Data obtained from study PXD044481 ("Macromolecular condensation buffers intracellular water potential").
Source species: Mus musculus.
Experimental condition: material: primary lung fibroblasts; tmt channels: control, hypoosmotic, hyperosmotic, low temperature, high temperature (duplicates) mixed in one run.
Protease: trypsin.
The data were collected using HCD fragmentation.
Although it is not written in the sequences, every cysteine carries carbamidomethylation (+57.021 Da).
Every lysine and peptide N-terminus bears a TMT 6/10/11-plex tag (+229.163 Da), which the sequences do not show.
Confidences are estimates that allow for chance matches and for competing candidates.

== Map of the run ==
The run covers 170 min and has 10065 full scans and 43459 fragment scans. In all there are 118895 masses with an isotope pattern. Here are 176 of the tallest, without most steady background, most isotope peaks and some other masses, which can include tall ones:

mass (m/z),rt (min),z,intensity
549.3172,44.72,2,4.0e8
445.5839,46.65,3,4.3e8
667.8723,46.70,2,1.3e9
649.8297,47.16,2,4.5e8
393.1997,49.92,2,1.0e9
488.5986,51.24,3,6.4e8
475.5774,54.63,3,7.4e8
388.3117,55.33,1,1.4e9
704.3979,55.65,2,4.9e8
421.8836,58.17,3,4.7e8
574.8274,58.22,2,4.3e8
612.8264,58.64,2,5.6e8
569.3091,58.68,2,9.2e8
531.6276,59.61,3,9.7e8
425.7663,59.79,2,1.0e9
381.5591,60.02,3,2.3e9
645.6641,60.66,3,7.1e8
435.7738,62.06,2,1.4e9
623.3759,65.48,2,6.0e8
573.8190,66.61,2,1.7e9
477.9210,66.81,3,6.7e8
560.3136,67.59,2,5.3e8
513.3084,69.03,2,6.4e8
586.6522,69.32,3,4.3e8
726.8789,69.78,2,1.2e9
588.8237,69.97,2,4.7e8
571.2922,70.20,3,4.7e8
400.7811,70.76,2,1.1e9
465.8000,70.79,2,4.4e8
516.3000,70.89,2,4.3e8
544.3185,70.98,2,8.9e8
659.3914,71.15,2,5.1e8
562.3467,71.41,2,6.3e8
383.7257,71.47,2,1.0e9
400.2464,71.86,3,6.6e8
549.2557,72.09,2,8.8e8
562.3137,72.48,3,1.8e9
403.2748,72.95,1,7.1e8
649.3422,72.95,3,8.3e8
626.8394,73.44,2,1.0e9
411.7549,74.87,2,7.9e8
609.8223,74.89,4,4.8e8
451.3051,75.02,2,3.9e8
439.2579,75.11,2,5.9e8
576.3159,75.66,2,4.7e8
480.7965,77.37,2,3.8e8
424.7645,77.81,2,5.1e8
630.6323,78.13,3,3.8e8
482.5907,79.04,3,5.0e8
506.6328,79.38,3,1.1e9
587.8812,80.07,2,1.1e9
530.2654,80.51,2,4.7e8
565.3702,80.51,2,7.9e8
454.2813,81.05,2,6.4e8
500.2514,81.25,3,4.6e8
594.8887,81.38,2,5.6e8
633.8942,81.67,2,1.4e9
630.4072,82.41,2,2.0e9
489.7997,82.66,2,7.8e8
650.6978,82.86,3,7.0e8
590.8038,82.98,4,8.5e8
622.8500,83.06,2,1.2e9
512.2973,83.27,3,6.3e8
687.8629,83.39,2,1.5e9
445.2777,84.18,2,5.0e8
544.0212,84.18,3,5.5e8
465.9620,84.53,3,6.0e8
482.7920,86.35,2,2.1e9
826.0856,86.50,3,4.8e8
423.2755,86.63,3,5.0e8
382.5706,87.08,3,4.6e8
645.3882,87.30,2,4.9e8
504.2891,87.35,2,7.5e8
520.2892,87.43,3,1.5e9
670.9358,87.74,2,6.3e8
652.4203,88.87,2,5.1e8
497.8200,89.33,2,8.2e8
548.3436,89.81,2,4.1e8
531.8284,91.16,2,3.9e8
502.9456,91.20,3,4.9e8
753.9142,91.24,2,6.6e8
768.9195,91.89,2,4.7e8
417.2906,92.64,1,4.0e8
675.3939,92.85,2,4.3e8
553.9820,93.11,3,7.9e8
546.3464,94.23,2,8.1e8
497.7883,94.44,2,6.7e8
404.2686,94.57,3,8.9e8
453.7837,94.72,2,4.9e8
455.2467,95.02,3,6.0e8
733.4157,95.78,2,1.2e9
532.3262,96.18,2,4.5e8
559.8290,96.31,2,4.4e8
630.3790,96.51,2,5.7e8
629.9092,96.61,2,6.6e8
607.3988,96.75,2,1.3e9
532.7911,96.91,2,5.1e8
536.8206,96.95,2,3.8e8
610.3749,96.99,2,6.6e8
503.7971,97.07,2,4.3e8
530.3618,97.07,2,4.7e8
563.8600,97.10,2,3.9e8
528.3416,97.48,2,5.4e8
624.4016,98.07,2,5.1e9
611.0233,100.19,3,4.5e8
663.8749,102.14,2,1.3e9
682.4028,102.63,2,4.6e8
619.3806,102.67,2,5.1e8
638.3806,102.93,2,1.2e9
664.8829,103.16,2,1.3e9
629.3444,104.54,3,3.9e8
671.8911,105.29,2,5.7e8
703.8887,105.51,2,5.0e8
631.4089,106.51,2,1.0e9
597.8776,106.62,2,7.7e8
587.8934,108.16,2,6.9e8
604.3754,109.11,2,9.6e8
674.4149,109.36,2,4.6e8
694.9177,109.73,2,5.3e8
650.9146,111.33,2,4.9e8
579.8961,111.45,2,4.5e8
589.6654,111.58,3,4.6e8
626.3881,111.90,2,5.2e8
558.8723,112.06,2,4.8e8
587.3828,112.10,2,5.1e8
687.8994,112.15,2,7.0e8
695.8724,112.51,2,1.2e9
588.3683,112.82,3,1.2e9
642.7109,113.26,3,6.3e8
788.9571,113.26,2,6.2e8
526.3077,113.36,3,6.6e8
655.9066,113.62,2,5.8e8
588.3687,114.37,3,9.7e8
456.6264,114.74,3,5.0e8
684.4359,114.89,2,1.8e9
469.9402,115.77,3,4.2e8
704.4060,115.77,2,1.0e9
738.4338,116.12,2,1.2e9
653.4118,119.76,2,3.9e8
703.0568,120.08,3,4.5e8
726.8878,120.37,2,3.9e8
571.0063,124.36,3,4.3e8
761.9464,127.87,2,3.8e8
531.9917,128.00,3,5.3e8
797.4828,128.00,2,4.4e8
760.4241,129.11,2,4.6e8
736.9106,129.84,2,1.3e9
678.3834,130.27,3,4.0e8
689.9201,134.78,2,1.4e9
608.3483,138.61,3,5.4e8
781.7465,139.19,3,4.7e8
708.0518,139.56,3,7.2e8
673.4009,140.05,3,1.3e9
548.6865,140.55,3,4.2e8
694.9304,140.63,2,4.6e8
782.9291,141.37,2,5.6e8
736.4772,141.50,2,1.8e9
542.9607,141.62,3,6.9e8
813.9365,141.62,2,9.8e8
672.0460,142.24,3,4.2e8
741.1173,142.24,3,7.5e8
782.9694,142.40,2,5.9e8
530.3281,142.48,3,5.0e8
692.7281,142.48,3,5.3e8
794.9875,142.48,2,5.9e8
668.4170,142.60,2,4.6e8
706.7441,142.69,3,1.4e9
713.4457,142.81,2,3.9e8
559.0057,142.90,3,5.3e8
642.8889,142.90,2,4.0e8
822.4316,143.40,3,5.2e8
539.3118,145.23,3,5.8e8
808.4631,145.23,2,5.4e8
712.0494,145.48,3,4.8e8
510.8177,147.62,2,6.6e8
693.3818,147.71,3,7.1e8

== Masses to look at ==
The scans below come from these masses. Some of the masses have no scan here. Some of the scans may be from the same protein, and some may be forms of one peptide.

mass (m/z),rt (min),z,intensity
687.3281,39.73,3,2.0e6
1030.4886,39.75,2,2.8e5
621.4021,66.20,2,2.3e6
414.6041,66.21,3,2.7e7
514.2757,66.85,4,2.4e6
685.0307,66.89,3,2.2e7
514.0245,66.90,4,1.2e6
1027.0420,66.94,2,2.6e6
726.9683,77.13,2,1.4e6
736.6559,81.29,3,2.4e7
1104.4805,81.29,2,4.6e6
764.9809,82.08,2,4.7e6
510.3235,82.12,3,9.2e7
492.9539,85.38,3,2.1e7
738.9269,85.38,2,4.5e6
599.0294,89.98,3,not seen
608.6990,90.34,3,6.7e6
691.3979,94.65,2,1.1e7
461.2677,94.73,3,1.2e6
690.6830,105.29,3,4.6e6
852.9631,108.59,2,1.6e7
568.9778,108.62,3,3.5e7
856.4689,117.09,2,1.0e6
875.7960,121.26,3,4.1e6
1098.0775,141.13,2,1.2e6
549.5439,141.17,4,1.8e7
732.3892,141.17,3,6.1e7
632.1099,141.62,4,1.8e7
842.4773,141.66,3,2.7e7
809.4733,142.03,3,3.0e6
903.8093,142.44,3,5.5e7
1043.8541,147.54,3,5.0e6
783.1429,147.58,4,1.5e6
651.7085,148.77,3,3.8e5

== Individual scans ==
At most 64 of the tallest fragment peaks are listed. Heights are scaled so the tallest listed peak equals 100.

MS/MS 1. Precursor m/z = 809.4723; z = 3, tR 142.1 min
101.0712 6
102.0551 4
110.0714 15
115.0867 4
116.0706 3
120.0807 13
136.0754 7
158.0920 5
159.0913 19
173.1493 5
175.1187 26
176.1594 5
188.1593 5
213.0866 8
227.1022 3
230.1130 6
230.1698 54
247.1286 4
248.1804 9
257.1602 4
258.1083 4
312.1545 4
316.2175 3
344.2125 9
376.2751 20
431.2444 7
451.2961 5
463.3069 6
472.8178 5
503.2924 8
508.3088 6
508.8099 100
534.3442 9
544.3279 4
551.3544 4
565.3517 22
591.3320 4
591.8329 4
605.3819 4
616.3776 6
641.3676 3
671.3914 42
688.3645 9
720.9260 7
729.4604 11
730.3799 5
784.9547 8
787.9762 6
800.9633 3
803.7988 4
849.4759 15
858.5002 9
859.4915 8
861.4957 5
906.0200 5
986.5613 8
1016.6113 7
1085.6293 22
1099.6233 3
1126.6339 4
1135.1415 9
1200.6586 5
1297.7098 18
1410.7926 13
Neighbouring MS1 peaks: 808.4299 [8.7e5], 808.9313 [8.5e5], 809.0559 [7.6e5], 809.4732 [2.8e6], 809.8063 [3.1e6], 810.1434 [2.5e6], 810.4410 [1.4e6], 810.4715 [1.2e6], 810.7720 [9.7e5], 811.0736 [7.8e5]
Best match: NSLKDLPDVQELITQVR (confidence 99%)
Protein: Signal recognition particle subunit SRP68 (Srp68, Q8BMA6)
Peak identities: y1+ 175.1187; y4+ 503.2924; y5+ 616.3776; y6+ 729.4604; y7+ 858.5002; y8+ 986.5613; y9+ 1085.6293; y10+ 1200.6586; y11+ 1297.7098; y12+ 1410.7926; b1+ 344.2125; b2+ 431.2444; b3+ 544.3279; b4++ 451.2961; b5+ 1016.6113; b5++ 508.8099; b6++ 565.3517; b8++ 671.3914; b9++ 720.9260; b10++ 784.9547; b11++ 849.4759; b12++ 906.0200; y1-NH3+ 158.0920; y2-NH3+ 257.1602; a1+ 316.2175; p-NH3+++ 803.7988; int(PD) 213.0866; int(TQ) 230.1130; int(QE) 258.1083; int(PDV) 312.1545; Q immonium 101.0712; E immonium 102.0551; intact tag 230.1698

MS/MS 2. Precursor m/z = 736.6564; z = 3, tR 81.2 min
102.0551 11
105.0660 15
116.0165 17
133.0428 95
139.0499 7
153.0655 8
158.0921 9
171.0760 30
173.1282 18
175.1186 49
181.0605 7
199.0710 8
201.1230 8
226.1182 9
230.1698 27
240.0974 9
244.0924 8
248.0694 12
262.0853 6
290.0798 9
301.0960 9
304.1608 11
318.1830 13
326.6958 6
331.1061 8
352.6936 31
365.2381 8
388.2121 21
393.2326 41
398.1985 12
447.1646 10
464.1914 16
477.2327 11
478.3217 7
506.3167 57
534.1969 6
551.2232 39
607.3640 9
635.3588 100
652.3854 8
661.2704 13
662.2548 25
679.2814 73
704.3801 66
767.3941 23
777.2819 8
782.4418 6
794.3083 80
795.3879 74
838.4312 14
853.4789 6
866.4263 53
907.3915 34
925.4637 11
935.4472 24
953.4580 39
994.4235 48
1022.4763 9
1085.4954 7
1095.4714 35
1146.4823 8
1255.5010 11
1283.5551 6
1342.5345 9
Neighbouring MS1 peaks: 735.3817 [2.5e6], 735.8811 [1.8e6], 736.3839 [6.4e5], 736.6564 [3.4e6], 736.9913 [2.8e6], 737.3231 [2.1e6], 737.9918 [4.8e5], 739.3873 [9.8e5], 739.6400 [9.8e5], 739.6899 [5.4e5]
Best match: YLECASCTSLDQSCER (confidence 99%)
Protein: Urokinase plasminogen activator surface receptor (Plaur, P35456)
Peak identities: y1+ 175.1186; y2+ 304.1608; y3+ 464.1914; y4+ 551.2232; y5+ 679.2814; y6+ 794.3083; y7+ 907.3915; y8+ 994.4235; y9+ 1095.4714; y10+ 1255.5010; y11+ 1342.5345; b1+ 393.2326; b2+ 506.3167; b3+ 635.3588; b4+ 795.3879; b5+ 866.4263; b6+ 953.4580; y1-NH3+ 158.0921; y3-NH3+ 447.1646; y4-NH3+ 534.1969; y5-H2O+ 661.2704; y5-NH3+ 662.2548; y6-NH3+ 777.2819; b6-H2O+ 935.4472; b9-H2O+ 1283.5551; a1+ 365.2381; a2+ 478.3217; a3+ 607.3640; a4+ 767.3941; a5+ 838.4312; a6+ 925.4637; int(SL-CO) 173.1282; int(SL) 201.1230; int(DQ) 244.0924; int(SC) 248.0694; int(CT) 262.0853; int(EC) 290.0798; E immonium 102.0551; C(cam) immonium 133.0428; intact tag 230.1698

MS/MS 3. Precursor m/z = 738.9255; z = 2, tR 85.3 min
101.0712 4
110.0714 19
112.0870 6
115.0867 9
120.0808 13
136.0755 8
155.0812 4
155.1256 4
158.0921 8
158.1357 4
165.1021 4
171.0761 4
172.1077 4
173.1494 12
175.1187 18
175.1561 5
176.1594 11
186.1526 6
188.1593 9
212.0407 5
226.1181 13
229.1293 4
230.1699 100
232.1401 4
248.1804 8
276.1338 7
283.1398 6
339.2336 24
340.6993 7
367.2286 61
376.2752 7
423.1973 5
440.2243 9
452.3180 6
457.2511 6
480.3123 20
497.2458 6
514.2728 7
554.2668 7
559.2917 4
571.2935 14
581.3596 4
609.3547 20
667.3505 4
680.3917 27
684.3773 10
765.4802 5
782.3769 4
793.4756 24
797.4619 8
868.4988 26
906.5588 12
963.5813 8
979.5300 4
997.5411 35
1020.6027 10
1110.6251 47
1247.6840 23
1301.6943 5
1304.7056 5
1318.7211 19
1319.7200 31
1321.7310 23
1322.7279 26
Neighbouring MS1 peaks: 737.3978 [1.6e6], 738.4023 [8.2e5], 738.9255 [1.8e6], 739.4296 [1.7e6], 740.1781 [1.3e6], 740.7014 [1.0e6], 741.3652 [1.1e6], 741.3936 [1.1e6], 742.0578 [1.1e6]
Best match: HIEALLGGPQGR (confidence 99%)
Protein: Cysteine--tRNA ligase, cytoplasmic (Cars1, Q9ER72)
Peak identities: y1+ 175.1187; y2+ 232.1401; y4+ 457.2511; y5+ 514.2728; y6+ 571.2935; y7+ 684.3773; y8+ 797.4619; y9+ 868.4988; y10+ 997.5411; y11+ 1110.6251; b1+ 367.2286; b2+ 480.3123; b3+ 609.3547; b4+ 680.3917; b5+ 793.4756; b6+ 906.5588; b7+ 963.5813; b8+ 1020.6027; y1-NH3+ 158.0921; y4-NH3+ 440.2243; y5-NH3+ 497.2458; y6-NH3+ 554.2668; y7-NH3+ 667.3505; y10-H2O+ 979.5300; a1+ 339.2336; a2+ 452.3180; a3+ 581.3596; a5+ 765.4802; int(GP) 155.0812; int(PQ) 226.1181; int(GPQ) 283.1398; Q immonium 101.0712; H immonium 110.0714; R-NH3 immonium 112.0870; intact tag 230.1699

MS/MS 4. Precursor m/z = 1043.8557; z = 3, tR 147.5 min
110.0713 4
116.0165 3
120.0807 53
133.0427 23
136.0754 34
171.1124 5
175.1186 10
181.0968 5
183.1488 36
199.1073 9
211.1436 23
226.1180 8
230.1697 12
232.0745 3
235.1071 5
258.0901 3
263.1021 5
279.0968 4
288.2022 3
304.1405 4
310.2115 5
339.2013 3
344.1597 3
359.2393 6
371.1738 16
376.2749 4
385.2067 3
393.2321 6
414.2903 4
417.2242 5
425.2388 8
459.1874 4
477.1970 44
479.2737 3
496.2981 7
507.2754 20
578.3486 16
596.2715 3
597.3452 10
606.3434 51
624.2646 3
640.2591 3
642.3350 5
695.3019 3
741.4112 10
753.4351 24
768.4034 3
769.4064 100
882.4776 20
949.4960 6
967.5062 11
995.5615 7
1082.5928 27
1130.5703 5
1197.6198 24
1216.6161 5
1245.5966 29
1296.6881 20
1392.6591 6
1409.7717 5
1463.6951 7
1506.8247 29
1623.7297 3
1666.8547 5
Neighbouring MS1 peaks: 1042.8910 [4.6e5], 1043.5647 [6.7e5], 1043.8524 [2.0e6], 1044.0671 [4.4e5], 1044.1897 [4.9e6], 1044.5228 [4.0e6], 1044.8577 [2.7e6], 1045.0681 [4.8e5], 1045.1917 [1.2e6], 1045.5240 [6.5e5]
Best match: YNVYPTYDFACPIVDSIEGVTHALR (confidence 99%)
Protein: Bifunctional glutamate/proline--tRNA ligase (Eprs1, Q8CGC7)
Peak identities: y1+ 175.1186; y2+ 288.2022; y3+ 359.2393; y4+ 496.2981; y5+ 597.3452; y7+ 753.4351; y8+ 882.4776; y9+ 995.5615; y10+ 1082.5928; y11+ 1197.6198; y12+ 1296.6881; y13+ 1409.7717; y14+ 1506.8247; y15+ 1666.8547; b1+ 393.2321; b2+ 507.2754; b3+ 606.3434; b4+ 769.4064; b6+ 967.5062; b7+ 1130.5703; b8+ 1245.5966; b9+ 1392.6591; b10+ 1463.6951; b11+ 1623.7297; b6-H2O+ 949.4960; a3+ 578.3486; a4+ 741.4112; int(PT-CO) 171.1124; int(PT-H2O) 181.0968; int(PI-CO) 183.1488; int(PT) 199.1073; int(PI) 211.1436; int(AC) 232.0745; int(DF-CO) 235.1071; int(CP) 258.0901; int(DF) 263.1021; int(YD) 279.0968; int(PIV) 310.2115; int(CPI) 371.1738; int(PIVD) 425.2388; int(PTYD) 477.1970; int(PTYDF) 624.2646; int(PTYDFA) 695.3019; H immonium 110.0713; F immonium 120.0807; C(cam) immonium 133.0427; Y immonium 136.0754; intact tag 230.1697

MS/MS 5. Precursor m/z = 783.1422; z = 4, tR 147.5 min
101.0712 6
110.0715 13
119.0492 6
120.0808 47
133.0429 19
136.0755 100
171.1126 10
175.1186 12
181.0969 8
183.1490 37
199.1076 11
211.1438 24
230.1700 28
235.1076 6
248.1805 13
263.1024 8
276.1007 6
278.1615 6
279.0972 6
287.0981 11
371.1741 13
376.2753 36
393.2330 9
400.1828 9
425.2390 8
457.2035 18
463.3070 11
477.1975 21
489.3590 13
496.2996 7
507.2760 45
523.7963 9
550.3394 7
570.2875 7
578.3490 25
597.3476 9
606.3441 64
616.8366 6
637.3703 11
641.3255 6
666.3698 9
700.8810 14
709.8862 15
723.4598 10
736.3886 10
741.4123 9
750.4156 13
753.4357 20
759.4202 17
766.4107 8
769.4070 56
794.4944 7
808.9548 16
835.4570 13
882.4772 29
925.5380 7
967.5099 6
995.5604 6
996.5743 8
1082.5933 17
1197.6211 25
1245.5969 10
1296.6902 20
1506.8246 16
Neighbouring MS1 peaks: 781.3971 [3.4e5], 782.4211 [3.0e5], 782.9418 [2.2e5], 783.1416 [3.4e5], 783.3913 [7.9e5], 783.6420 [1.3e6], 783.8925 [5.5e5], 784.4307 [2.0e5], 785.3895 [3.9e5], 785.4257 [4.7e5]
The same neutral mass as scan 4, at another charge and at about the same time. Shared peaks include scan 4's y5+, y7+, y8+, y9+, y10+, y11+, y12+ and y14+.
Best match: YNVYPTYDFACPIVDSIEGVTHALR (confidence 99%)
Protein: Bifunctional glutamate/proline--tRNA ligase (Eprs1, Q8CGC7)
Peak identities: y1+ 175.1186; y4+ 496.2996; y5+ 597.3476; y7+ 753.4357; y8+ 882.4772; y9+ 995.5604; y10+ 1082.5933; y11+ 1197.6211; y12+ 1296.6902; y14+ 1506.8246; b1+ 393.2330; b2+ 507.2760; b3+ 606.3441; b4+ 769.4070; b6+ 967.5099; b8+ 1245.5969; a3+ 578.3490; a4+ 741.4123; int(PT-CO) 171.1126; int(PT-H2O) 181.0969; int(PI-CO) 183.1490; int(PT) 199.1076; int(PI) 211.1438; int(DF-CO) 235.1076; int(DF) 263.1024; int(YD) 279.0972; int(CPI) 371.1741; int(PIVD) 425.2390; int(PTYD) 477.1975; H immonium 110.0715; F immonium 120.0808; C(cam) immonium 133.0429; Y immonium 136.0755; intact tag 230.1700

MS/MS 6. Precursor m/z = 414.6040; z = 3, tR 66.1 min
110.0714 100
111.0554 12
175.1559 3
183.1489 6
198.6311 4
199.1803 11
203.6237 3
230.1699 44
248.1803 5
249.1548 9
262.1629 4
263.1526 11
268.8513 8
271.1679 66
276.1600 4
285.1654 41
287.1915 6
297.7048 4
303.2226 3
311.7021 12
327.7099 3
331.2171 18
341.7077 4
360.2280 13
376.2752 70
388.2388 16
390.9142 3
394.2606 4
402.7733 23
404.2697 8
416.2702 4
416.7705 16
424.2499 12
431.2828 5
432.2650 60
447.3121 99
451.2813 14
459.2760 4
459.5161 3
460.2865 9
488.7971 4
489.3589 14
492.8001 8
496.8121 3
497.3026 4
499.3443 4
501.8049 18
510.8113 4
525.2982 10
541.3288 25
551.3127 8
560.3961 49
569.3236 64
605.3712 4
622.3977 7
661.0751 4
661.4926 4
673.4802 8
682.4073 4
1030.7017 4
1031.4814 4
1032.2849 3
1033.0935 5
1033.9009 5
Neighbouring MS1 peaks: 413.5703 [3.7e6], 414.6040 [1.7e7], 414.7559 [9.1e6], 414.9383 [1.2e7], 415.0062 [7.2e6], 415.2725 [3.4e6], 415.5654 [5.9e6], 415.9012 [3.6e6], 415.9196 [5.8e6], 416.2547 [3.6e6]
Best match: TTHLIAK (confidence 85%); TTHLLAK (confidence 10%)
Leucine and isoleucine cannot be told apart here.
Protein: 26S proteasome non-ATPase regulatory subunit 12 (Psmd12, Q9D8W5) (or a close relative)
Peak identities (first sequence): y1+ 376.2752; y2+ 447.3121; y3+ 560.3961; y4+ 673.4802; b1+ 331.2171; b2+ 432.2650; b3+ 569.3236; b3++ 285.1654; b4+ 682.4073; b4++ 341.7077; b3-H2O+ 551.3127; b3-H2O++ 276.1600; a1+ 303.2226; a2+ 404.2697; a3+ 541.3288; H immonium 110.0714; intact tag 230.1699

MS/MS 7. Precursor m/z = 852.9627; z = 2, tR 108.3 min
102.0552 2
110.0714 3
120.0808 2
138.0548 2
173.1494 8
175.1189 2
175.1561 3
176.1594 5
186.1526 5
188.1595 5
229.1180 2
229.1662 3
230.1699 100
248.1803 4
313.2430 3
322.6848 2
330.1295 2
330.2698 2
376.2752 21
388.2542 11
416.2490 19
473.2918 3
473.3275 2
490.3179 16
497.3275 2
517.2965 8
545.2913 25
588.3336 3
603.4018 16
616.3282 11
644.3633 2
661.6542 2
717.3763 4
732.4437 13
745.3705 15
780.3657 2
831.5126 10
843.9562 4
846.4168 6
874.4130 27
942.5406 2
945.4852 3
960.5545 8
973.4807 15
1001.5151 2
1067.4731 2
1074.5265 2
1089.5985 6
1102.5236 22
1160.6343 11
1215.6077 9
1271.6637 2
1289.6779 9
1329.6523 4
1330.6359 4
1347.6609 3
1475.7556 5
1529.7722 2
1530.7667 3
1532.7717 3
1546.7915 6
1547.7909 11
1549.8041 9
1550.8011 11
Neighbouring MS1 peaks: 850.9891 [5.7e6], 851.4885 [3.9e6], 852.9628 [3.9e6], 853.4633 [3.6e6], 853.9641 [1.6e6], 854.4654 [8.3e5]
Best match: WEAEEVELNK (confidence 99%)
Protein: Cysteine--tRNA ligase, cytoplasmic (Cars1, Q9ER72)
Peak identities: y1+ 376.2752; y2+ 490.3179; y3+ 603.4018; y4+ 732.4437; y5+ 831.5126; y6+ 960.5545; y7+ 1089.5985; y8+ 1160.6343; y9+ 1289.6779; b1+ 416.2490; b2+ 545.2913; b3+ 616.3282; b4+ 745.3705; b5+ 874.4130; b6+ 973.4807; b7+ 1102.5236; b8+ 1215.6077; b9+ 1329.6523; y2-NH3+ 473.2918; y6-H2O+ 942.5406; y9-H2O+ 1271.6637; a1+ 388.2542; a2+ 517.2965; a3+ 588.3336; a4+ 717.3763; a5+ 846.4168; a6+ 945.4852; a7+ 1074.5265; p-H2O++ 843.9562; int(EV) 229.1180; int(EAE) 330.1295; E immonium 102.0552; intact tag 230.1699

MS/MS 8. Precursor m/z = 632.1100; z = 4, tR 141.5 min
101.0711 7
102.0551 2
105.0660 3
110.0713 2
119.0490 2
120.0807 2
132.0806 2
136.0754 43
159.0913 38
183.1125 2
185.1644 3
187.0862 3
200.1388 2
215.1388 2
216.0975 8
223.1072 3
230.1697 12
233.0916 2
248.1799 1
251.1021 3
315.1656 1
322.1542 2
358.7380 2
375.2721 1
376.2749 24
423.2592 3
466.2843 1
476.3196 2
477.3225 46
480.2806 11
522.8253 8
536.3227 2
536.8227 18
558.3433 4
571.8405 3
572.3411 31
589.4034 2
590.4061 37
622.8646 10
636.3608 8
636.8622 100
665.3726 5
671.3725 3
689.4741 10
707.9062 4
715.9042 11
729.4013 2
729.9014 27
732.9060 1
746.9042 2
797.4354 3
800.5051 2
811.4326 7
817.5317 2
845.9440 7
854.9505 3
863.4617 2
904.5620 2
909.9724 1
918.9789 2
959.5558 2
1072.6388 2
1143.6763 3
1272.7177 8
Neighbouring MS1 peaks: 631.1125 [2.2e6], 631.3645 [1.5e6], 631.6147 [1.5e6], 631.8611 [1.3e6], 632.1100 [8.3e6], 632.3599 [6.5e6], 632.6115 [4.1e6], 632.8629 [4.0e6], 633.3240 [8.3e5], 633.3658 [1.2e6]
Best match: KEENLAEWYSQVITK (confidence 99%)
Protein: Bifunctional glutamate/proline--tRNA ligase (Eprs1, Q8CGC7)
Peak identities: y1+ 376.2749; y2+ 477.3225; y3+ 590.4061; y4+ 689.4741; y5+ 817.5317; y6+ 904.5620; b2++ 358.7380; b3++ 423.2592; b4+ 959.5558; b4++ 480.2806; b5+ 1072.6388; b5++ 536.8227; b6+ 1143.6763; b6++ 572.3411; b7+ 1272.7177; b7++ 636.8622; b8++ 729.9014; b9++ 811.4326; b10++ 854.9505; b11++ 918.9789; y5-NH3+ 800.5051; b10-H2O++ 845.9440; b11-H2O++ 909.9724; int(IT) 215.1388; int(SQ) 216.0975; int(YS-CO) 223.1072; int(YS-H2O) 233.0916; int(YS) 251.1021; int(SQV) 315.1656; Q immonium 101.0711; E immonium 102.0551; Y immonium 136.0754; W immonium 159.0913; intact tag 230.1697

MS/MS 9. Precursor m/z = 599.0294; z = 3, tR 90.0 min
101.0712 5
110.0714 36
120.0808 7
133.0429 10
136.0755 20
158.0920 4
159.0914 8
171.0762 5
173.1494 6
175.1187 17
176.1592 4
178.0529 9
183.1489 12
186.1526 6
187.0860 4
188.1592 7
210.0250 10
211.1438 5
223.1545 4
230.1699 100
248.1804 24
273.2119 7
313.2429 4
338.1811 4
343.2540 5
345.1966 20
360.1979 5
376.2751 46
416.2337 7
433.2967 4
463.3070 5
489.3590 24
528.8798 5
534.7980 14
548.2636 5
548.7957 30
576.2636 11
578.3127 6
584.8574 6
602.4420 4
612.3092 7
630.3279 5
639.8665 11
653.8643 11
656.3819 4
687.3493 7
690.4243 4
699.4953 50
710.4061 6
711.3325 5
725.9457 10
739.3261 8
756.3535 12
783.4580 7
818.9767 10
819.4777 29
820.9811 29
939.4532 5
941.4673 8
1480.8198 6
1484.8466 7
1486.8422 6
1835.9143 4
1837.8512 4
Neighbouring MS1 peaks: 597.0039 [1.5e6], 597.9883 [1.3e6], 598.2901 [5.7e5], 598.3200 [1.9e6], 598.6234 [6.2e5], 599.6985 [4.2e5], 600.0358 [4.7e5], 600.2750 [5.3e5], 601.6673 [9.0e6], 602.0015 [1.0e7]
Best match: DACYKPIIK (confidence 99%)
Protein: Carnosine N-methyltransferase (Carnmt1, Q80UY1)
Peak identities: y1+ 376.2751; y2+ 489.3590; y3+ 602.4420; y4+ 699.4953; y5++ 528.8798; y7++ 690.4243; y8++ 725.9457; b1+ 345.1966; b2+ 416.2337; b3+ 576.2636; b4+ 739.3261; b5++ 548.7957; b7++ 653.8643; b8++ 710.4061; a3+ 548.2636; a4+ 711.3325; C(cam) immonium 133.0429; Y immonium 136.0755; intact tag 230.1699

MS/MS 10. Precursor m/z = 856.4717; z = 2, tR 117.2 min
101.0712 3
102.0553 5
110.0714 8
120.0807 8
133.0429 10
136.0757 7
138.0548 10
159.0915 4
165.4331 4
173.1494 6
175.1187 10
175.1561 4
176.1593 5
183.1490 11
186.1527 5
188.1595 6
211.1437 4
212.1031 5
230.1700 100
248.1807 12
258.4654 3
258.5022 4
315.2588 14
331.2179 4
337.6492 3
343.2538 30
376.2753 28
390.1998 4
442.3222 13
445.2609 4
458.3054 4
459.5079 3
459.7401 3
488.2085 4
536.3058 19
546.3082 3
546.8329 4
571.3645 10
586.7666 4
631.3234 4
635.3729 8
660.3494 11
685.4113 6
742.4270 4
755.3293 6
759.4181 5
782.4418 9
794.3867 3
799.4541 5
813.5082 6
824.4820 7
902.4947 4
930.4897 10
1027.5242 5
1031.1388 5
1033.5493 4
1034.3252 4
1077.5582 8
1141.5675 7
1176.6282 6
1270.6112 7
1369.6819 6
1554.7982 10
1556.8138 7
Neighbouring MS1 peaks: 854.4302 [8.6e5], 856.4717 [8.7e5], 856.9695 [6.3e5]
Best match: LVENGGMFVCK (confidence 90%)
Protein: Transcription elongation factor SPT5 (Supt5h, O55201)
Peak identities: y1+ 376.2753; y2+ 536.3058; y3+ 635.3729; y4+ 782.4418; y7+ 1027.5242; y8+ 1141.5675; y9+ 1270.6112; y10+ 1369.6819; b1+ 343.2538; b2+ 442.3222; b3+ 571.3645; b4+ 685.4113; b5+ 742.4270; b6+ 799.4541; b7+ 930.4897; b8+ 1077.5582; b9+ 1176.6282; a1+ 315.2588; a7+ 902.4947; E immonium 102.0553; F immonium 120.0807; C(cam) immonium 133.0429; intact tag 230.1700

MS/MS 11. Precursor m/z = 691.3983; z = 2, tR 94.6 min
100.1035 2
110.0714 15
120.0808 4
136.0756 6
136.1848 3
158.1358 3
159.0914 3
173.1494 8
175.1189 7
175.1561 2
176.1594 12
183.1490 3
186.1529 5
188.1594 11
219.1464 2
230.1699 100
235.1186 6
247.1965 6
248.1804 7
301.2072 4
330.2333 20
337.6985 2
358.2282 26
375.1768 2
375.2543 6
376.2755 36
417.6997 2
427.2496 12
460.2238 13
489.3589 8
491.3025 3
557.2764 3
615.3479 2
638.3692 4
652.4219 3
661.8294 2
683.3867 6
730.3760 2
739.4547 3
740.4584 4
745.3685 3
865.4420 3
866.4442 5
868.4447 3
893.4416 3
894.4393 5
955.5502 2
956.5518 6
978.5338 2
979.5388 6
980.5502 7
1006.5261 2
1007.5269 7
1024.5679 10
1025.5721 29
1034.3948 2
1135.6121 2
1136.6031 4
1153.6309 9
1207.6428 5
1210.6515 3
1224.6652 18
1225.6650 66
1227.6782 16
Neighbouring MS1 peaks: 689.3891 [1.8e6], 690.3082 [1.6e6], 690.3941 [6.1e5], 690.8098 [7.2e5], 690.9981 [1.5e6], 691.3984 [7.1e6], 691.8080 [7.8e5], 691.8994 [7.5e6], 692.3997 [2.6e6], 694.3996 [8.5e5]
Best match: QQPM[Oxidation]YLK (confidence 95%)
Protein: Protein KRI1 homolog (Kri1, Q8VDQ9)
Peak identities: y1+ 376.2755; y2+ 489.3589; y3+ 652.4219; y6+ 1024.5679; b1+ 358.2282; b4+ 730.3760; b5+ 893.4416; b6+ 1006.5261; a1+ 330.2333; a5+ 865.4420; a6+ 978.5338; Y immonium 136.0756; intact tag 230.1699

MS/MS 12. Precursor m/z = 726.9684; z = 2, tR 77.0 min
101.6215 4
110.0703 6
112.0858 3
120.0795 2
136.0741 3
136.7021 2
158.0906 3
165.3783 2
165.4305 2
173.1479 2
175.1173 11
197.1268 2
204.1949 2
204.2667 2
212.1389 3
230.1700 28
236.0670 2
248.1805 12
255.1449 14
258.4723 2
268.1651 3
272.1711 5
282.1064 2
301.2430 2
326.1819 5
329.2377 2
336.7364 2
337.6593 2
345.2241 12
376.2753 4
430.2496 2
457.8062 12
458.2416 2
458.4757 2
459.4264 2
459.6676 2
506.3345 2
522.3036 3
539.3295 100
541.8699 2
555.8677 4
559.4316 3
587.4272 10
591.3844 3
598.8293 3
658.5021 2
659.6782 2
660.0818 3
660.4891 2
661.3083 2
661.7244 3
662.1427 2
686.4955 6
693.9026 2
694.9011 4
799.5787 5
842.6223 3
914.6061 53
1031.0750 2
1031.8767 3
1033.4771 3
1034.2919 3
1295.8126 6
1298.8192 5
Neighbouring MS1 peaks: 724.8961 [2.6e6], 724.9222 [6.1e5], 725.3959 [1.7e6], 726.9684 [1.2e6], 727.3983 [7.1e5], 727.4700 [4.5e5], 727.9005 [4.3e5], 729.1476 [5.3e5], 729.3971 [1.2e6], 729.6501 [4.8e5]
Best match: KVIDPVAPR (confidence 99%)
Protein: Bifunctional glutamate/proline--tRNA ligase (Eprs1, Q8CGC7)
Peak identities: y1+ 175.1173; y2+ 272.1711; y5+ 539.3295; b1+ 587.4272; b2+ 686.4955; b3+ 799.5787; b4+ 914.6061; b4++ 457.8062; b5++ 506.3345; b6++ 555.8677; b7++ 591.3844; y1-NH3+ 158.0906; y2-NH3+ 255.1449; y3-NH3+ 326.1819; y5-NH3+ 522.3036; a1+ 559.4316; a2+ 658.5021; int(PV) 197.1268; int(PVA) 268.1651; R-NH3 immonium 112.0858; intact tag 230.1700

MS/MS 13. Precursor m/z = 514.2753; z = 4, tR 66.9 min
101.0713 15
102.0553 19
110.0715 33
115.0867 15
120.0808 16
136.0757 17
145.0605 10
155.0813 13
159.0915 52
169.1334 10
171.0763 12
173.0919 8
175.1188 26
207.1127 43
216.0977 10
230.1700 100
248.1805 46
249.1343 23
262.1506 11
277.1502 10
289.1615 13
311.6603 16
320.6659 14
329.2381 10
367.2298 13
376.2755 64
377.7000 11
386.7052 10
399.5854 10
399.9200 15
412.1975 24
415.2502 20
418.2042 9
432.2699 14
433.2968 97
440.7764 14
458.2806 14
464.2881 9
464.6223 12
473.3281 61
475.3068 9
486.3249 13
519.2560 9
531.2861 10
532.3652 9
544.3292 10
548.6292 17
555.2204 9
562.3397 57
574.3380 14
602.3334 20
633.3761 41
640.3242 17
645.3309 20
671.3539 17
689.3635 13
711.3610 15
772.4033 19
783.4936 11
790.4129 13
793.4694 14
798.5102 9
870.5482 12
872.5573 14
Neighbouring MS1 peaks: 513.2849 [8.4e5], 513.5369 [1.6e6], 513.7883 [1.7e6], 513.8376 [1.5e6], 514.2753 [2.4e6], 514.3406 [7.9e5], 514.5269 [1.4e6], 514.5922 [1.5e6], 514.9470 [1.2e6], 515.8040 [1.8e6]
Best match: VEGSSTASSGSQLAEGK picked at isotope +1 (confidence 99%)
Protein: Constitutive coactivator of PPAR-gamma-like protein 1 (FAM120A, Q6A0A9)
Peak identities: y1+ 376.2755; y2+ 433.2968; y3+ 562.3397; y4+ 633.3761; b1+ 329.2381; b2+ 458.2806; b4+ 602.3334; b5+ 689.3635; b6+ 790.4129; y3-H2O+ 544.3292; b5-H2O+ 671.3539; b6-H2O+ 772.4033; a4+ 574.3380; Q immonium 101.0713; E immonium 102.0553; intact tag 230.1700

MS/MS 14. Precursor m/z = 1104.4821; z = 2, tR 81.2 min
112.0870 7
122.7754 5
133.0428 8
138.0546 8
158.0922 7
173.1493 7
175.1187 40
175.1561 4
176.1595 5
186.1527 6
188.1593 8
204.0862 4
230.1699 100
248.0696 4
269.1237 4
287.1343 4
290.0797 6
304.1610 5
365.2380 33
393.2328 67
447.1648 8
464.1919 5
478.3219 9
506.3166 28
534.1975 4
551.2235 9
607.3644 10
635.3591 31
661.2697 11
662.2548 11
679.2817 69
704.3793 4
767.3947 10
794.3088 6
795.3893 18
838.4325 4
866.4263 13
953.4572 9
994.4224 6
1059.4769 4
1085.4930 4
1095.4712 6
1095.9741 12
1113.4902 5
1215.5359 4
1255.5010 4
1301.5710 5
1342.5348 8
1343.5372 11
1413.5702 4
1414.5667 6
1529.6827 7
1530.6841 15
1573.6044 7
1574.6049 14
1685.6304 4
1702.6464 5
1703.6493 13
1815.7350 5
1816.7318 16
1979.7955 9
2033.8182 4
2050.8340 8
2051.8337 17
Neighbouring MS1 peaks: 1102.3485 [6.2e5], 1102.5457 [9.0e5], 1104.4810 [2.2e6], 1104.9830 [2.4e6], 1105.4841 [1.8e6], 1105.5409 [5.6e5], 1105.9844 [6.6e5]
The same neutral mass as scan 2, at another charge and at about the same time. Recurring here: that scan's y3+, y4+, y5+, y6+, y8+, y9+, y10+ and y11+.
Best match: YLECASCTSLDQSCER (confidence 99%)
Protein: Urokinase plasminogen activator surface receptor (Plaur, P35456)
Peak identities: y1+ 175.1187; y2+ 304.1610; y3+ 464.1919; y4+ 551.2235; y5+ 679.2817; y6+ 794.3088; y8+ 994.4224; y9+ 1095.4712; y10+ 1255.5010; y11+ 1342.5348; y12+ 1413.5702; y13+ 1573.6044; y14+ 1702.6464; y15+ 1815.7350; b1+ 393.2328; b2+ 506.3166; b3+ 635.3591; b4+ 795.3893; b5+ 866.4263; b6+ 953.4572; b7+ 1113.4902; b9+ 1301.5710; b11+ 1529.6827; y1-NH3+ 158.0922; y2-NH3+ 287.1343; y3-NH3+ 447.1648; y4-NH3+ 534.1975; y5-H2O+ 661.2697; y5-NH3+ 662.2548; y14-NH3+ 1685.6304; a1+ 365.2380; a2+ 478.3219; a3+ 607.3644; a4+ 767.3947; a5+ 838.4325; a7+ 1085.4930; p-NH3++ 1095.9741; int(SC) 248.0696; int(EC) 290.0797; R-NH3 immonium 112.0870; C(cam) immonium 133.0428; intact tag 230.1699; y11+ M+1 1343.5372; y12+ M+1 1414.5667

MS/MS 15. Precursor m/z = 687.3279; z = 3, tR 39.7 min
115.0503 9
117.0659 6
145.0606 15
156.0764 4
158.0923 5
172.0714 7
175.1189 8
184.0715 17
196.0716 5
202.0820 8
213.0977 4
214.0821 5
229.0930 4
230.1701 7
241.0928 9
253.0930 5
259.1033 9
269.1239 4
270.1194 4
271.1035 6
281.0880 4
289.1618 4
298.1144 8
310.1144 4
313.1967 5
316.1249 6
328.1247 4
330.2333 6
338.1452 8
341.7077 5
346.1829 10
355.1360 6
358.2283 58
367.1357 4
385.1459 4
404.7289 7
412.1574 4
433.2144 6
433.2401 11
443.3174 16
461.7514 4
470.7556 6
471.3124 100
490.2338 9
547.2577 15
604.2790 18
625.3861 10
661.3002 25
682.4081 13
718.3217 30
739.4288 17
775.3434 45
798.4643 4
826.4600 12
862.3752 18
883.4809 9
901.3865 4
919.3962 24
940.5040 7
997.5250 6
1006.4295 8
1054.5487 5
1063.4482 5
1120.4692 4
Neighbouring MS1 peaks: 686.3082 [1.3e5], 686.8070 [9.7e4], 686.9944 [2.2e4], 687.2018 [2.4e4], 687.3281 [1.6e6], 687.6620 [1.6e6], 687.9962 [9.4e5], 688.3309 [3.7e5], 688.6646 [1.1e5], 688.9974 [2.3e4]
Best match: QIPGGGSGGGGSGSGGGGGGSGGGR (confidence 99%)
Protein: Signal recognition particle subunit SRP68 (Srp68, Q8BMA6)
Peak identities: y1+ 175.1189; y3+ 289.1618; y4+ 346.1829; y5+ 433.2144; y6+ 490.2338; y7+ 547.2577; y8+ 604.2790; y9+ 661.3002; y10+ 718.3217; y11+ 775.3434; y12+ 862.3752; y13+ 919.3962; y14+ 1006.4295; y15+ 1063.4482; y16+ 1120.4692; b1+ 358.2283; b2+ 471.3124; b4+ 625.3861; b5+ 682.4081; b6+ 739.4288; b7+ 826.4600; b8+ 883.4809; b9+ 940.5040; b10+ 997.5250; b11+ 1054.5487; y1-NH3+ 158.0923; y13-H2O+ 901.3865; a1+ 330.2333; a2+ 443.3174; a7+ 798.4643; int(GG) 115.0503; int(GS-CO) 117.0659; int(GS) 145.0606; int(GGG) 172.0714; int(GGS-H2O) 184.0715; int(GGS) 202.0820; int(GGGG) 229.0930; int(GGGS) 259.1033; int(PGGG) 269.1239; intact tag 230.1701

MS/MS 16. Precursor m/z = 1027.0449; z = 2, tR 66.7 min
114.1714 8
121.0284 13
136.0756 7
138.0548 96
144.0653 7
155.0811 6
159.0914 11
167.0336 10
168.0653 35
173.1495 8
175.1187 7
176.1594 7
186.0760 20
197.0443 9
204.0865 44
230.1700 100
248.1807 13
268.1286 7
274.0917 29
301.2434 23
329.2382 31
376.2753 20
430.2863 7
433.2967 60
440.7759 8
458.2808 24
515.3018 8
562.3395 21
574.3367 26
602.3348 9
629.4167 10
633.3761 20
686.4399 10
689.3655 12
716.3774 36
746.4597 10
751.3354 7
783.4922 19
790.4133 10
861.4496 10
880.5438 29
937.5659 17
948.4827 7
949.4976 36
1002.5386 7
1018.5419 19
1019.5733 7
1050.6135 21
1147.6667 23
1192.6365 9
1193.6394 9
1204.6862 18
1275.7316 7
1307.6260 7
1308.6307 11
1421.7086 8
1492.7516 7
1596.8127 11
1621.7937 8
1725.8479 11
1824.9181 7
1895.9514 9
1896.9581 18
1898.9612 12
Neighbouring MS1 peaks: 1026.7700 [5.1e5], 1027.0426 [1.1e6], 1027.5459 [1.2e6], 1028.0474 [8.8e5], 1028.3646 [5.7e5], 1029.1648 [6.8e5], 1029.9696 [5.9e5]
Best match: VEGSSTASSGSQLAEGK (confidence 99%)
Protein: Constitutive coactivator of PPAR-gamma-like protein 1 (FAM120A, Q6A0A9)
Peak identities: y1+ 376.2753; y2+ 433.2967; y3+ 562.3395; y4+ 633.3761; y5+ 746.4597; y10+ 1192.6365; b1+ 329.2382; b2+ 458.2808; b3+ 515.3018; b4+ 602.3348; b5+ 689.3655; b6+ 790.4133; b7+ 861.4496; b8+ 948.4827; b12+ 1307.6260; a1+ 301.2434; a2+ 430.2863; a4+ 574.3367; intact tag 230.1700; y10+ M+1 1193.6394; b12+ M+1 1308.6307

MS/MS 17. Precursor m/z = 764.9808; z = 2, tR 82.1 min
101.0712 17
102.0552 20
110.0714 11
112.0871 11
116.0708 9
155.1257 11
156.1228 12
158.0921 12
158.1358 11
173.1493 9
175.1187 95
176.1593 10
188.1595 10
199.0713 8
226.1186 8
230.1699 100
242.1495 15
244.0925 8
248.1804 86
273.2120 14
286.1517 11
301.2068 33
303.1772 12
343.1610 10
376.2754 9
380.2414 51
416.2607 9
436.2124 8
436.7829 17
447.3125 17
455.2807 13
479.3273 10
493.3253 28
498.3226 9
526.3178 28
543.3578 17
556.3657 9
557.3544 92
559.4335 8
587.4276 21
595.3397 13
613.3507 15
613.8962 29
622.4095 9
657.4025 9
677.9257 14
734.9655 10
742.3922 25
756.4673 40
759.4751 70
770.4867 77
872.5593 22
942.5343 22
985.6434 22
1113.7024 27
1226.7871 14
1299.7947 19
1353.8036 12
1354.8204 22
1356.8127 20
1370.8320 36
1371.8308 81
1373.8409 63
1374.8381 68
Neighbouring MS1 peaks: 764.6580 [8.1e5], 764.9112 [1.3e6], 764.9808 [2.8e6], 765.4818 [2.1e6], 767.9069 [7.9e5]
Best match: KGDIIQLQR (confidence 99%)
Protein: Bifunctional glutamate/proline--tRNA ligase (Eprs1, Q8CGC7)
Peak identities: y1+ 175.1187; y2+ 303.1772; y3+ 416.2607; y5+ 657.4025; y6+ 770.4867; y8+ 942.5343; b1+ 587.4276; b3+ 759.4751; b4+ 872.5593; b4++ 436.7829; b5+ 985.6434; b5++ 493.3253; b6+ 1113.7024; b6++ 557.3544; b7+ 1226.7871; b7++ 613.8962; b8++ 677.9257; y1-NH3+ 158.0921; y2-NH3+ 286.1517; a1+ 559.4335; p-NH3++ 756.4673; int(IQ) 242.1495; Q immonium 101.0712; R-NH3 immonium 112.0871; intact tag 230.1699

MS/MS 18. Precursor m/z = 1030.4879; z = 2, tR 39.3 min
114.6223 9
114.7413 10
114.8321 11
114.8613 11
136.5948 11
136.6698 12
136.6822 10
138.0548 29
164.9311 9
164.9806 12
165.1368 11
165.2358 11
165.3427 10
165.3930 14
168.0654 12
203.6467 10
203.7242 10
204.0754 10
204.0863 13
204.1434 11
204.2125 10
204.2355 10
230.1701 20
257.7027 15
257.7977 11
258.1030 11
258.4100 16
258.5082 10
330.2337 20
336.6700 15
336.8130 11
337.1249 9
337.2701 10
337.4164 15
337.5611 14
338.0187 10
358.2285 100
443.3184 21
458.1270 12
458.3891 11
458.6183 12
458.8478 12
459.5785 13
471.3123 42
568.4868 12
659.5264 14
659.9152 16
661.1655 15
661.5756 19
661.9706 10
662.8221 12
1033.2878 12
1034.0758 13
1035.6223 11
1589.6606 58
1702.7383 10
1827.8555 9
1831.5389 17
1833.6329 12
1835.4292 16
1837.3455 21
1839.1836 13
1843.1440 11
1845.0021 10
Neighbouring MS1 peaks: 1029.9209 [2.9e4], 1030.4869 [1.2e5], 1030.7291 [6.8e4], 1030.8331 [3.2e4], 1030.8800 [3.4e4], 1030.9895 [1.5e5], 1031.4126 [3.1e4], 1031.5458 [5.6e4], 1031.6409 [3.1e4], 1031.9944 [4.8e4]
Best match: QIPGGGSGGGGSGSGGGGGGSGGGR (confidence 60%)
Protein: Signal recognition particle subunit SRP68 (Srp68, Q8BMA6), if the peptide is right
Peak identities: y23+ 1589.6606; y24+ 1702.7383; b1+ 358.2285; b2+ 471.3123; a1+ 330.2337; a2+ 443.3184; intact tag 230.1701

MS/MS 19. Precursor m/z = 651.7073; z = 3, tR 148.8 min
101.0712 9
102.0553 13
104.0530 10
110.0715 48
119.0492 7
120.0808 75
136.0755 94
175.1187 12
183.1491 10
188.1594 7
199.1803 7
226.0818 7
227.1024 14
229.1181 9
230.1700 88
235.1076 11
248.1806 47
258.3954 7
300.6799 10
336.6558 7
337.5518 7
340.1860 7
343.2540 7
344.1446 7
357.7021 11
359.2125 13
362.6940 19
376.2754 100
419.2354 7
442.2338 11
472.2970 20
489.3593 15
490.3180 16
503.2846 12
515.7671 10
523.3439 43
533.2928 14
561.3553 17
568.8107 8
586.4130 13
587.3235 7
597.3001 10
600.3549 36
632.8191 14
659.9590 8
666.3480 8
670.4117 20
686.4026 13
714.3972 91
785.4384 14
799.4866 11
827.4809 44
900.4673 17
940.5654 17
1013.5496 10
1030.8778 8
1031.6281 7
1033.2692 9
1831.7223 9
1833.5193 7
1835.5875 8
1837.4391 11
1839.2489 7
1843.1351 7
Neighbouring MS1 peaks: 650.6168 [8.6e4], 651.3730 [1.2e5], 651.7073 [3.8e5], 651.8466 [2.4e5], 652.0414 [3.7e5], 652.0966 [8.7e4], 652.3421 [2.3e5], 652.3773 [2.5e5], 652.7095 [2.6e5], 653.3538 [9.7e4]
Best match: ELQNLLLDDFFK (confidence 99%)
Protein: 6-phosphogluconate dehydrogenase, decarboxylating (Pgd, Q9DCD0)
Peak identities: y1+ 376.2754; y2+ 523.3439; y3+ 670.4117; y4+ 785.4384; y5+ 900.4673; y6+ 1013.5496; b1+ 359.2125; b2+ 472.2970; b3+ 600.3549; b4+ 714.3972; b5+ 827.4809; b6+ 940.5654; a4+ 686.4026; a5+ 799.4866; int(LD) 229.1181; int(LDD) 344.1446; Q immonium 101.0712; E immonium 102.0553; F immonium 120.0808; intact tag 230.1700

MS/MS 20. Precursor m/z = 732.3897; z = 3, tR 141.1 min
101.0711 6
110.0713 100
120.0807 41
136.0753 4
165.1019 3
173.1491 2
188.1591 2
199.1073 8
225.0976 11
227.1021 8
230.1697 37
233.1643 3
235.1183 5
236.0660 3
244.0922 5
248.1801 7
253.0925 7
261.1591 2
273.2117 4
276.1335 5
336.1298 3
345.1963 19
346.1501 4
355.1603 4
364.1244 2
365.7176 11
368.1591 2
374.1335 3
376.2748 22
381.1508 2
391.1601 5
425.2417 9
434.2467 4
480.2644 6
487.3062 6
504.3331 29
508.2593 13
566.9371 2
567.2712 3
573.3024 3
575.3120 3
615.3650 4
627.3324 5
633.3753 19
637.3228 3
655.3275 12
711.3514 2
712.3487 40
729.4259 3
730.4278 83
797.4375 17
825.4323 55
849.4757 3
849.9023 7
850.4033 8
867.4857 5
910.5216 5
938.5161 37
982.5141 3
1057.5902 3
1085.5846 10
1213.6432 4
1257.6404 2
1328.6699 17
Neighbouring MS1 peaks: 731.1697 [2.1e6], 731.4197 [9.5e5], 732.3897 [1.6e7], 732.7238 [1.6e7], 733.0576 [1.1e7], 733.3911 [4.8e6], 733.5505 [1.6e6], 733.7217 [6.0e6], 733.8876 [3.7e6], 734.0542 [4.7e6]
Best match: DYFGLLFQDHPEQK (confidence 99%)
Protein: Band 4.1-like protein 2 (Epb41l2, O70318)
Peak identities: y1+ 376.2748; y2+ 504.3331; y3+ 633.3753; y4+ 730.4278; y4++ 365.7176; y5+ 867.4857; y5++ 434.2467; y6+ 982.5141; y8+ 1257.6404; b1+ 345.1963; b2+ 508.2593; b3+ 655.3275; b4+ 712.3487; b5+ 825.4323; b6+ 938.5161; b7+ 1085.5846; b8+ 1213.6432; b9+ 1328.6699; y2-NH3+ 487.3062; y3-H2O+ 615.3650; y5-H2O+ 849.4757; y5-H2O++ 425.2417; b3-H2O+ 637.3228; a2+ 480.2644; a3+ 627.3324; a5+ 797.4375; a6+ 910.5216; a7+ 1057.5902; int(PE-CO) 199.1073; int(DH-CO) 225.0976; int(PE) 227.1021; int(LF-CO) 233.1643; int(HP) 235.1183; int(QD) 244.0922; int(DH) 253.0925; int(LF) 261.1591; int(FQ) 276.1335; int(PEQ) 355.1603; int(YFG) 368.1591; int(QDH) 381.1508; int(FQD) 391.1601; Q immonium 101.0711; H immonium 110.0713; F immonium 120.0807; Y immonium 136.0753; intact tag 230.1697

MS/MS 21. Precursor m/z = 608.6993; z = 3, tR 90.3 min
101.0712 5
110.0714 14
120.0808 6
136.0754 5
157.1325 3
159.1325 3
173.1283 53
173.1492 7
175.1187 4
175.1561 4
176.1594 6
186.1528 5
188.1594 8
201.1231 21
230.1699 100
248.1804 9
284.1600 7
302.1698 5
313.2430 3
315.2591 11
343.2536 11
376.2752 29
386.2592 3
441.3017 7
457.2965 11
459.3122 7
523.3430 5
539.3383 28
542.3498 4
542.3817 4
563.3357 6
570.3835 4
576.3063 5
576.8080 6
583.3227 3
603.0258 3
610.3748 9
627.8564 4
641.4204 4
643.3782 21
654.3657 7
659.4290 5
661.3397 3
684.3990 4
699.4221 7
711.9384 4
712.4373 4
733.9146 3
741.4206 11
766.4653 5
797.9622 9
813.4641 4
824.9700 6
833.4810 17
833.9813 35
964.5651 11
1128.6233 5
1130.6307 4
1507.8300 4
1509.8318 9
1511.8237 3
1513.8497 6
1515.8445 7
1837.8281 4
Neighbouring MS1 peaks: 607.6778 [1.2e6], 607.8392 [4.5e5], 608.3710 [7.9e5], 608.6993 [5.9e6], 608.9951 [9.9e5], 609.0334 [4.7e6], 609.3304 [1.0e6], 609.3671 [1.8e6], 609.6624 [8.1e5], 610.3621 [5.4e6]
Best match: LNLENKDYK (confidence 99%)
Protein: Bifunctional glutamate/proline--tRNA ligase (Eprs1, Q8CGC7)
Peak identities: y1+ 376.2752; y2+ 539.3383; y3+ 654.3657; y5++ 563.3357; y6++ 627.8564; y7++ 684.3990; y8++ 741.4206; b1+ 343.2536; b2+ 457.2965; b3+ 570.3835; b4+ 699.4221; b5+ 813.4641; b7++ 643.3782; a1+ 315.2591; a3+ 542.3817; p-NH3+++ 603.0258; Y immonium 136.0754; intact tag 230.1699

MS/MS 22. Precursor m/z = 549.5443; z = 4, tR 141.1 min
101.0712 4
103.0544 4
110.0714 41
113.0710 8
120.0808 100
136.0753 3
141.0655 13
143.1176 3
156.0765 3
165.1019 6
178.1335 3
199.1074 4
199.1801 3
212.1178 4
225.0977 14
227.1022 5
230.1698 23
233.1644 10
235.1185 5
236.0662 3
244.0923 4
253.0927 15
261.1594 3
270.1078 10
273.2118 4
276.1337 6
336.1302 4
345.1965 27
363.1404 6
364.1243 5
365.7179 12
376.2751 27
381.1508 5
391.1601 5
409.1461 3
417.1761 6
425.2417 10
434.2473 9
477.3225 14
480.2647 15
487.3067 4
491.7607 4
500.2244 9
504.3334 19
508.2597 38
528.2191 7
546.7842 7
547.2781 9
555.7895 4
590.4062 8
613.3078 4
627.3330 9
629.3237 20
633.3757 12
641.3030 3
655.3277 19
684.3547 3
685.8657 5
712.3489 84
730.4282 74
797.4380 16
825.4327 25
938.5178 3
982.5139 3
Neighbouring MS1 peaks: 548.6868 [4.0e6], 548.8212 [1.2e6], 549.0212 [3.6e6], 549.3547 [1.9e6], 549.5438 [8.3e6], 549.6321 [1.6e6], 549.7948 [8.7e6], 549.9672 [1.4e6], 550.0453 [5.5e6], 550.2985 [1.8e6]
The same neutral mass as scan 20, at another charge and at about the same time. Recurring here: scan 20's b6+, y1+, y2+, y3+, y4+, y4++, y5++ and y6+.
Best match: DYFGLLFQDHPEQK (confidence 99%)
Protein: Band 4.1-like protein 2 (Epb41l2, O70318)
Peak identities: y1+ 376.2751; y2+ 504.3334; y3+ 633.3757; y4+ 730.4282; y4++ 365.7179; y5++ 434.2473; y6+ 982.5139; y6++ 491.7607; y7++ 555.7895; y8++ 629.3237; y9++ 685.8657; b1+ 345.1965; b2+ 508.2597; b3+ 655.3277; b4+ 712.3489; b5+ 825.4327; b6+ 938.5178; y2-NH3+ 487.3067; y5-H2O++ 425.2417; y7-H2O++ 546.7842; y7-NH3++ 547.2781; a2+ 480.2647; a3+ 627.3330; a4+ 684.3547; a5+ 797.4380; int(PE-CO) 199.1074; int(DH-CO) 225.0977; int(PE) 227.1022; int(LF-CO) 233.1644; int(HP) 235.1185; int(QD) 244.0923; int(DH) 253.0927; int(LF) 261.1594; int(FQ) 276.1337; int(QDH) 381.1508; int(FQD) 391.1601; int(FQDH) 528.2191; Q immonium 101.0712; H immonium 110.0714; F immonium 120.0808; Y immonium 136.0753; intact tag 230.1698

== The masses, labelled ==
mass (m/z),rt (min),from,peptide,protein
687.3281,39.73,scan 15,QIPGGGSGGGGSGSGGGGGGSGGGR,Srp68
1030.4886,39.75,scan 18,QIPGGGSGGGGSGSGGGGGGSGGGR (uncertain),"Srp68, if the peptide is right"
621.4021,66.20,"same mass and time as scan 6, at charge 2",TTHLIAK,Psmd12 (or a close relative)
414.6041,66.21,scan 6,TTHLIAK,Psmd12 (or a close relative)
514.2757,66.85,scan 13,VEGSSTASSGSQLAEGK picked at isotope +1,FAM120A
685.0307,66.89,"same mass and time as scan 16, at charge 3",VEGSSTASSGSQLAEGK,FAM120A
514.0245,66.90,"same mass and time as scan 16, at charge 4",VEGSSTASSGSQLAEGK,FAM120A
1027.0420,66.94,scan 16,VEGSSTASSGSQLAEGK,FAM120A
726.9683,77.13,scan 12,KVIDPVAPR,Eprs1
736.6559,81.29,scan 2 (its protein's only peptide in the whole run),YLECASCTSLDQSCER,Plaur (rests on one peptide)
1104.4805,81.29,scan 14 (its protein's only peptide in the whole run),YLECASCTSLDQSCER,Plaur (rests on one peptide)
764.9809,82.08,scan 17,KGDIIQLQR,Eprs1
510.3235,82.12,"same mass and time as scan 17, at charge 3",KGDIIQLQR,Eprs1
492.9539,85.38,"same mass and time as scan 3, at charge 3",HIEALLGGPQGR,Cars1
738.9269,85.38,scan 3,HIEALLGGPQGR,Cars1
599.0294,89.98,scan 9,DACYKPIIK,Carnmt1
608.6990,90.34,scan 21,LNLENKDYK,Eprs1
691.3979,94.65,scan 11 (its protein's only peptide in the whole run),QQPM[Oxidation]YLK,Kri1 (rests on one peptide)
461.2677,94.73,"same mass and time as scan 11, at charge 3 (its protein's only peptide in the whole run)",QQPM[Oxidation]YLK,Kri1 (rests on one peptide)
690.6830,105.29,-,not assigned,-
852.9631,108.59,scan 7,WEAEEVELNK,Cars1
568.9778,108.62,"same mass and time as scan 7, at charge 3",WEAEEVELNK,Cars1
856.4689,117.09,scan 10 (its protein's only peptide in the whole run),LVENGGMFVCK,Supt5h (rests on one peptide)
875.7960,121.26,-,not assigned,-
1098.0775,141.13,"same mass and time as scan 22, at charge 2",DYFGLLFQDHPEQK,Epb41l2
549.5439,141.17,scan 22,DYFGLLFQDHPEQK,Epb41l2
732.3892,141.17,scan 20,DYFGLLFQDHPEQK,Epb41l2
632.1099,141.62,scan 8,KEENLAEWYSQVITK,Eprs1
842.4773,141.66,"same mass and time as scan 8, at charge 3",KEENLAEWYSQVITK,Eprs1
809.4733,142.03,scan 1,NSLKDLPDVQELITQVR,Srp68
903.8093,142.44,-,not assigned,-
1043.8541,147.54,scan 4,YNVYPTYDFACPIVDSIEGVTHALR,Eprs1
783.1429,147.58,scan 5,YNVYPTYDFACPIVDSIEGVTHALR,Eprs1
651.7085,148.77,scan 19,ELQNLLLDDFFK,Pgd

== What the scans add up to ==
- Scans 1 and 15: 2 peptides of Signal recognition particle subunit SRP68 (Srp68, Q8BMA6). These scans cover residues 6-30 and 504-520 of its 625 residues. Scan 18 may belong here too.
- Scans 3 and 7: 2 peptides of Cysteine--tRNA ligase, cytoplasmic (Cars1, Q9ER72). These scans cover residues 72-83 and 566-575 of its 831 residues.
- Scans 4, 5, 8, 12, 17 and 21: 5 peptides of Bifunctional glutamate/proline--tRNA ligase (Eprs1, Q8CGC7). These scans cover residues 371-395, 498-506, 594-602, 666-674 and 1020-1034 of its 1512 residues.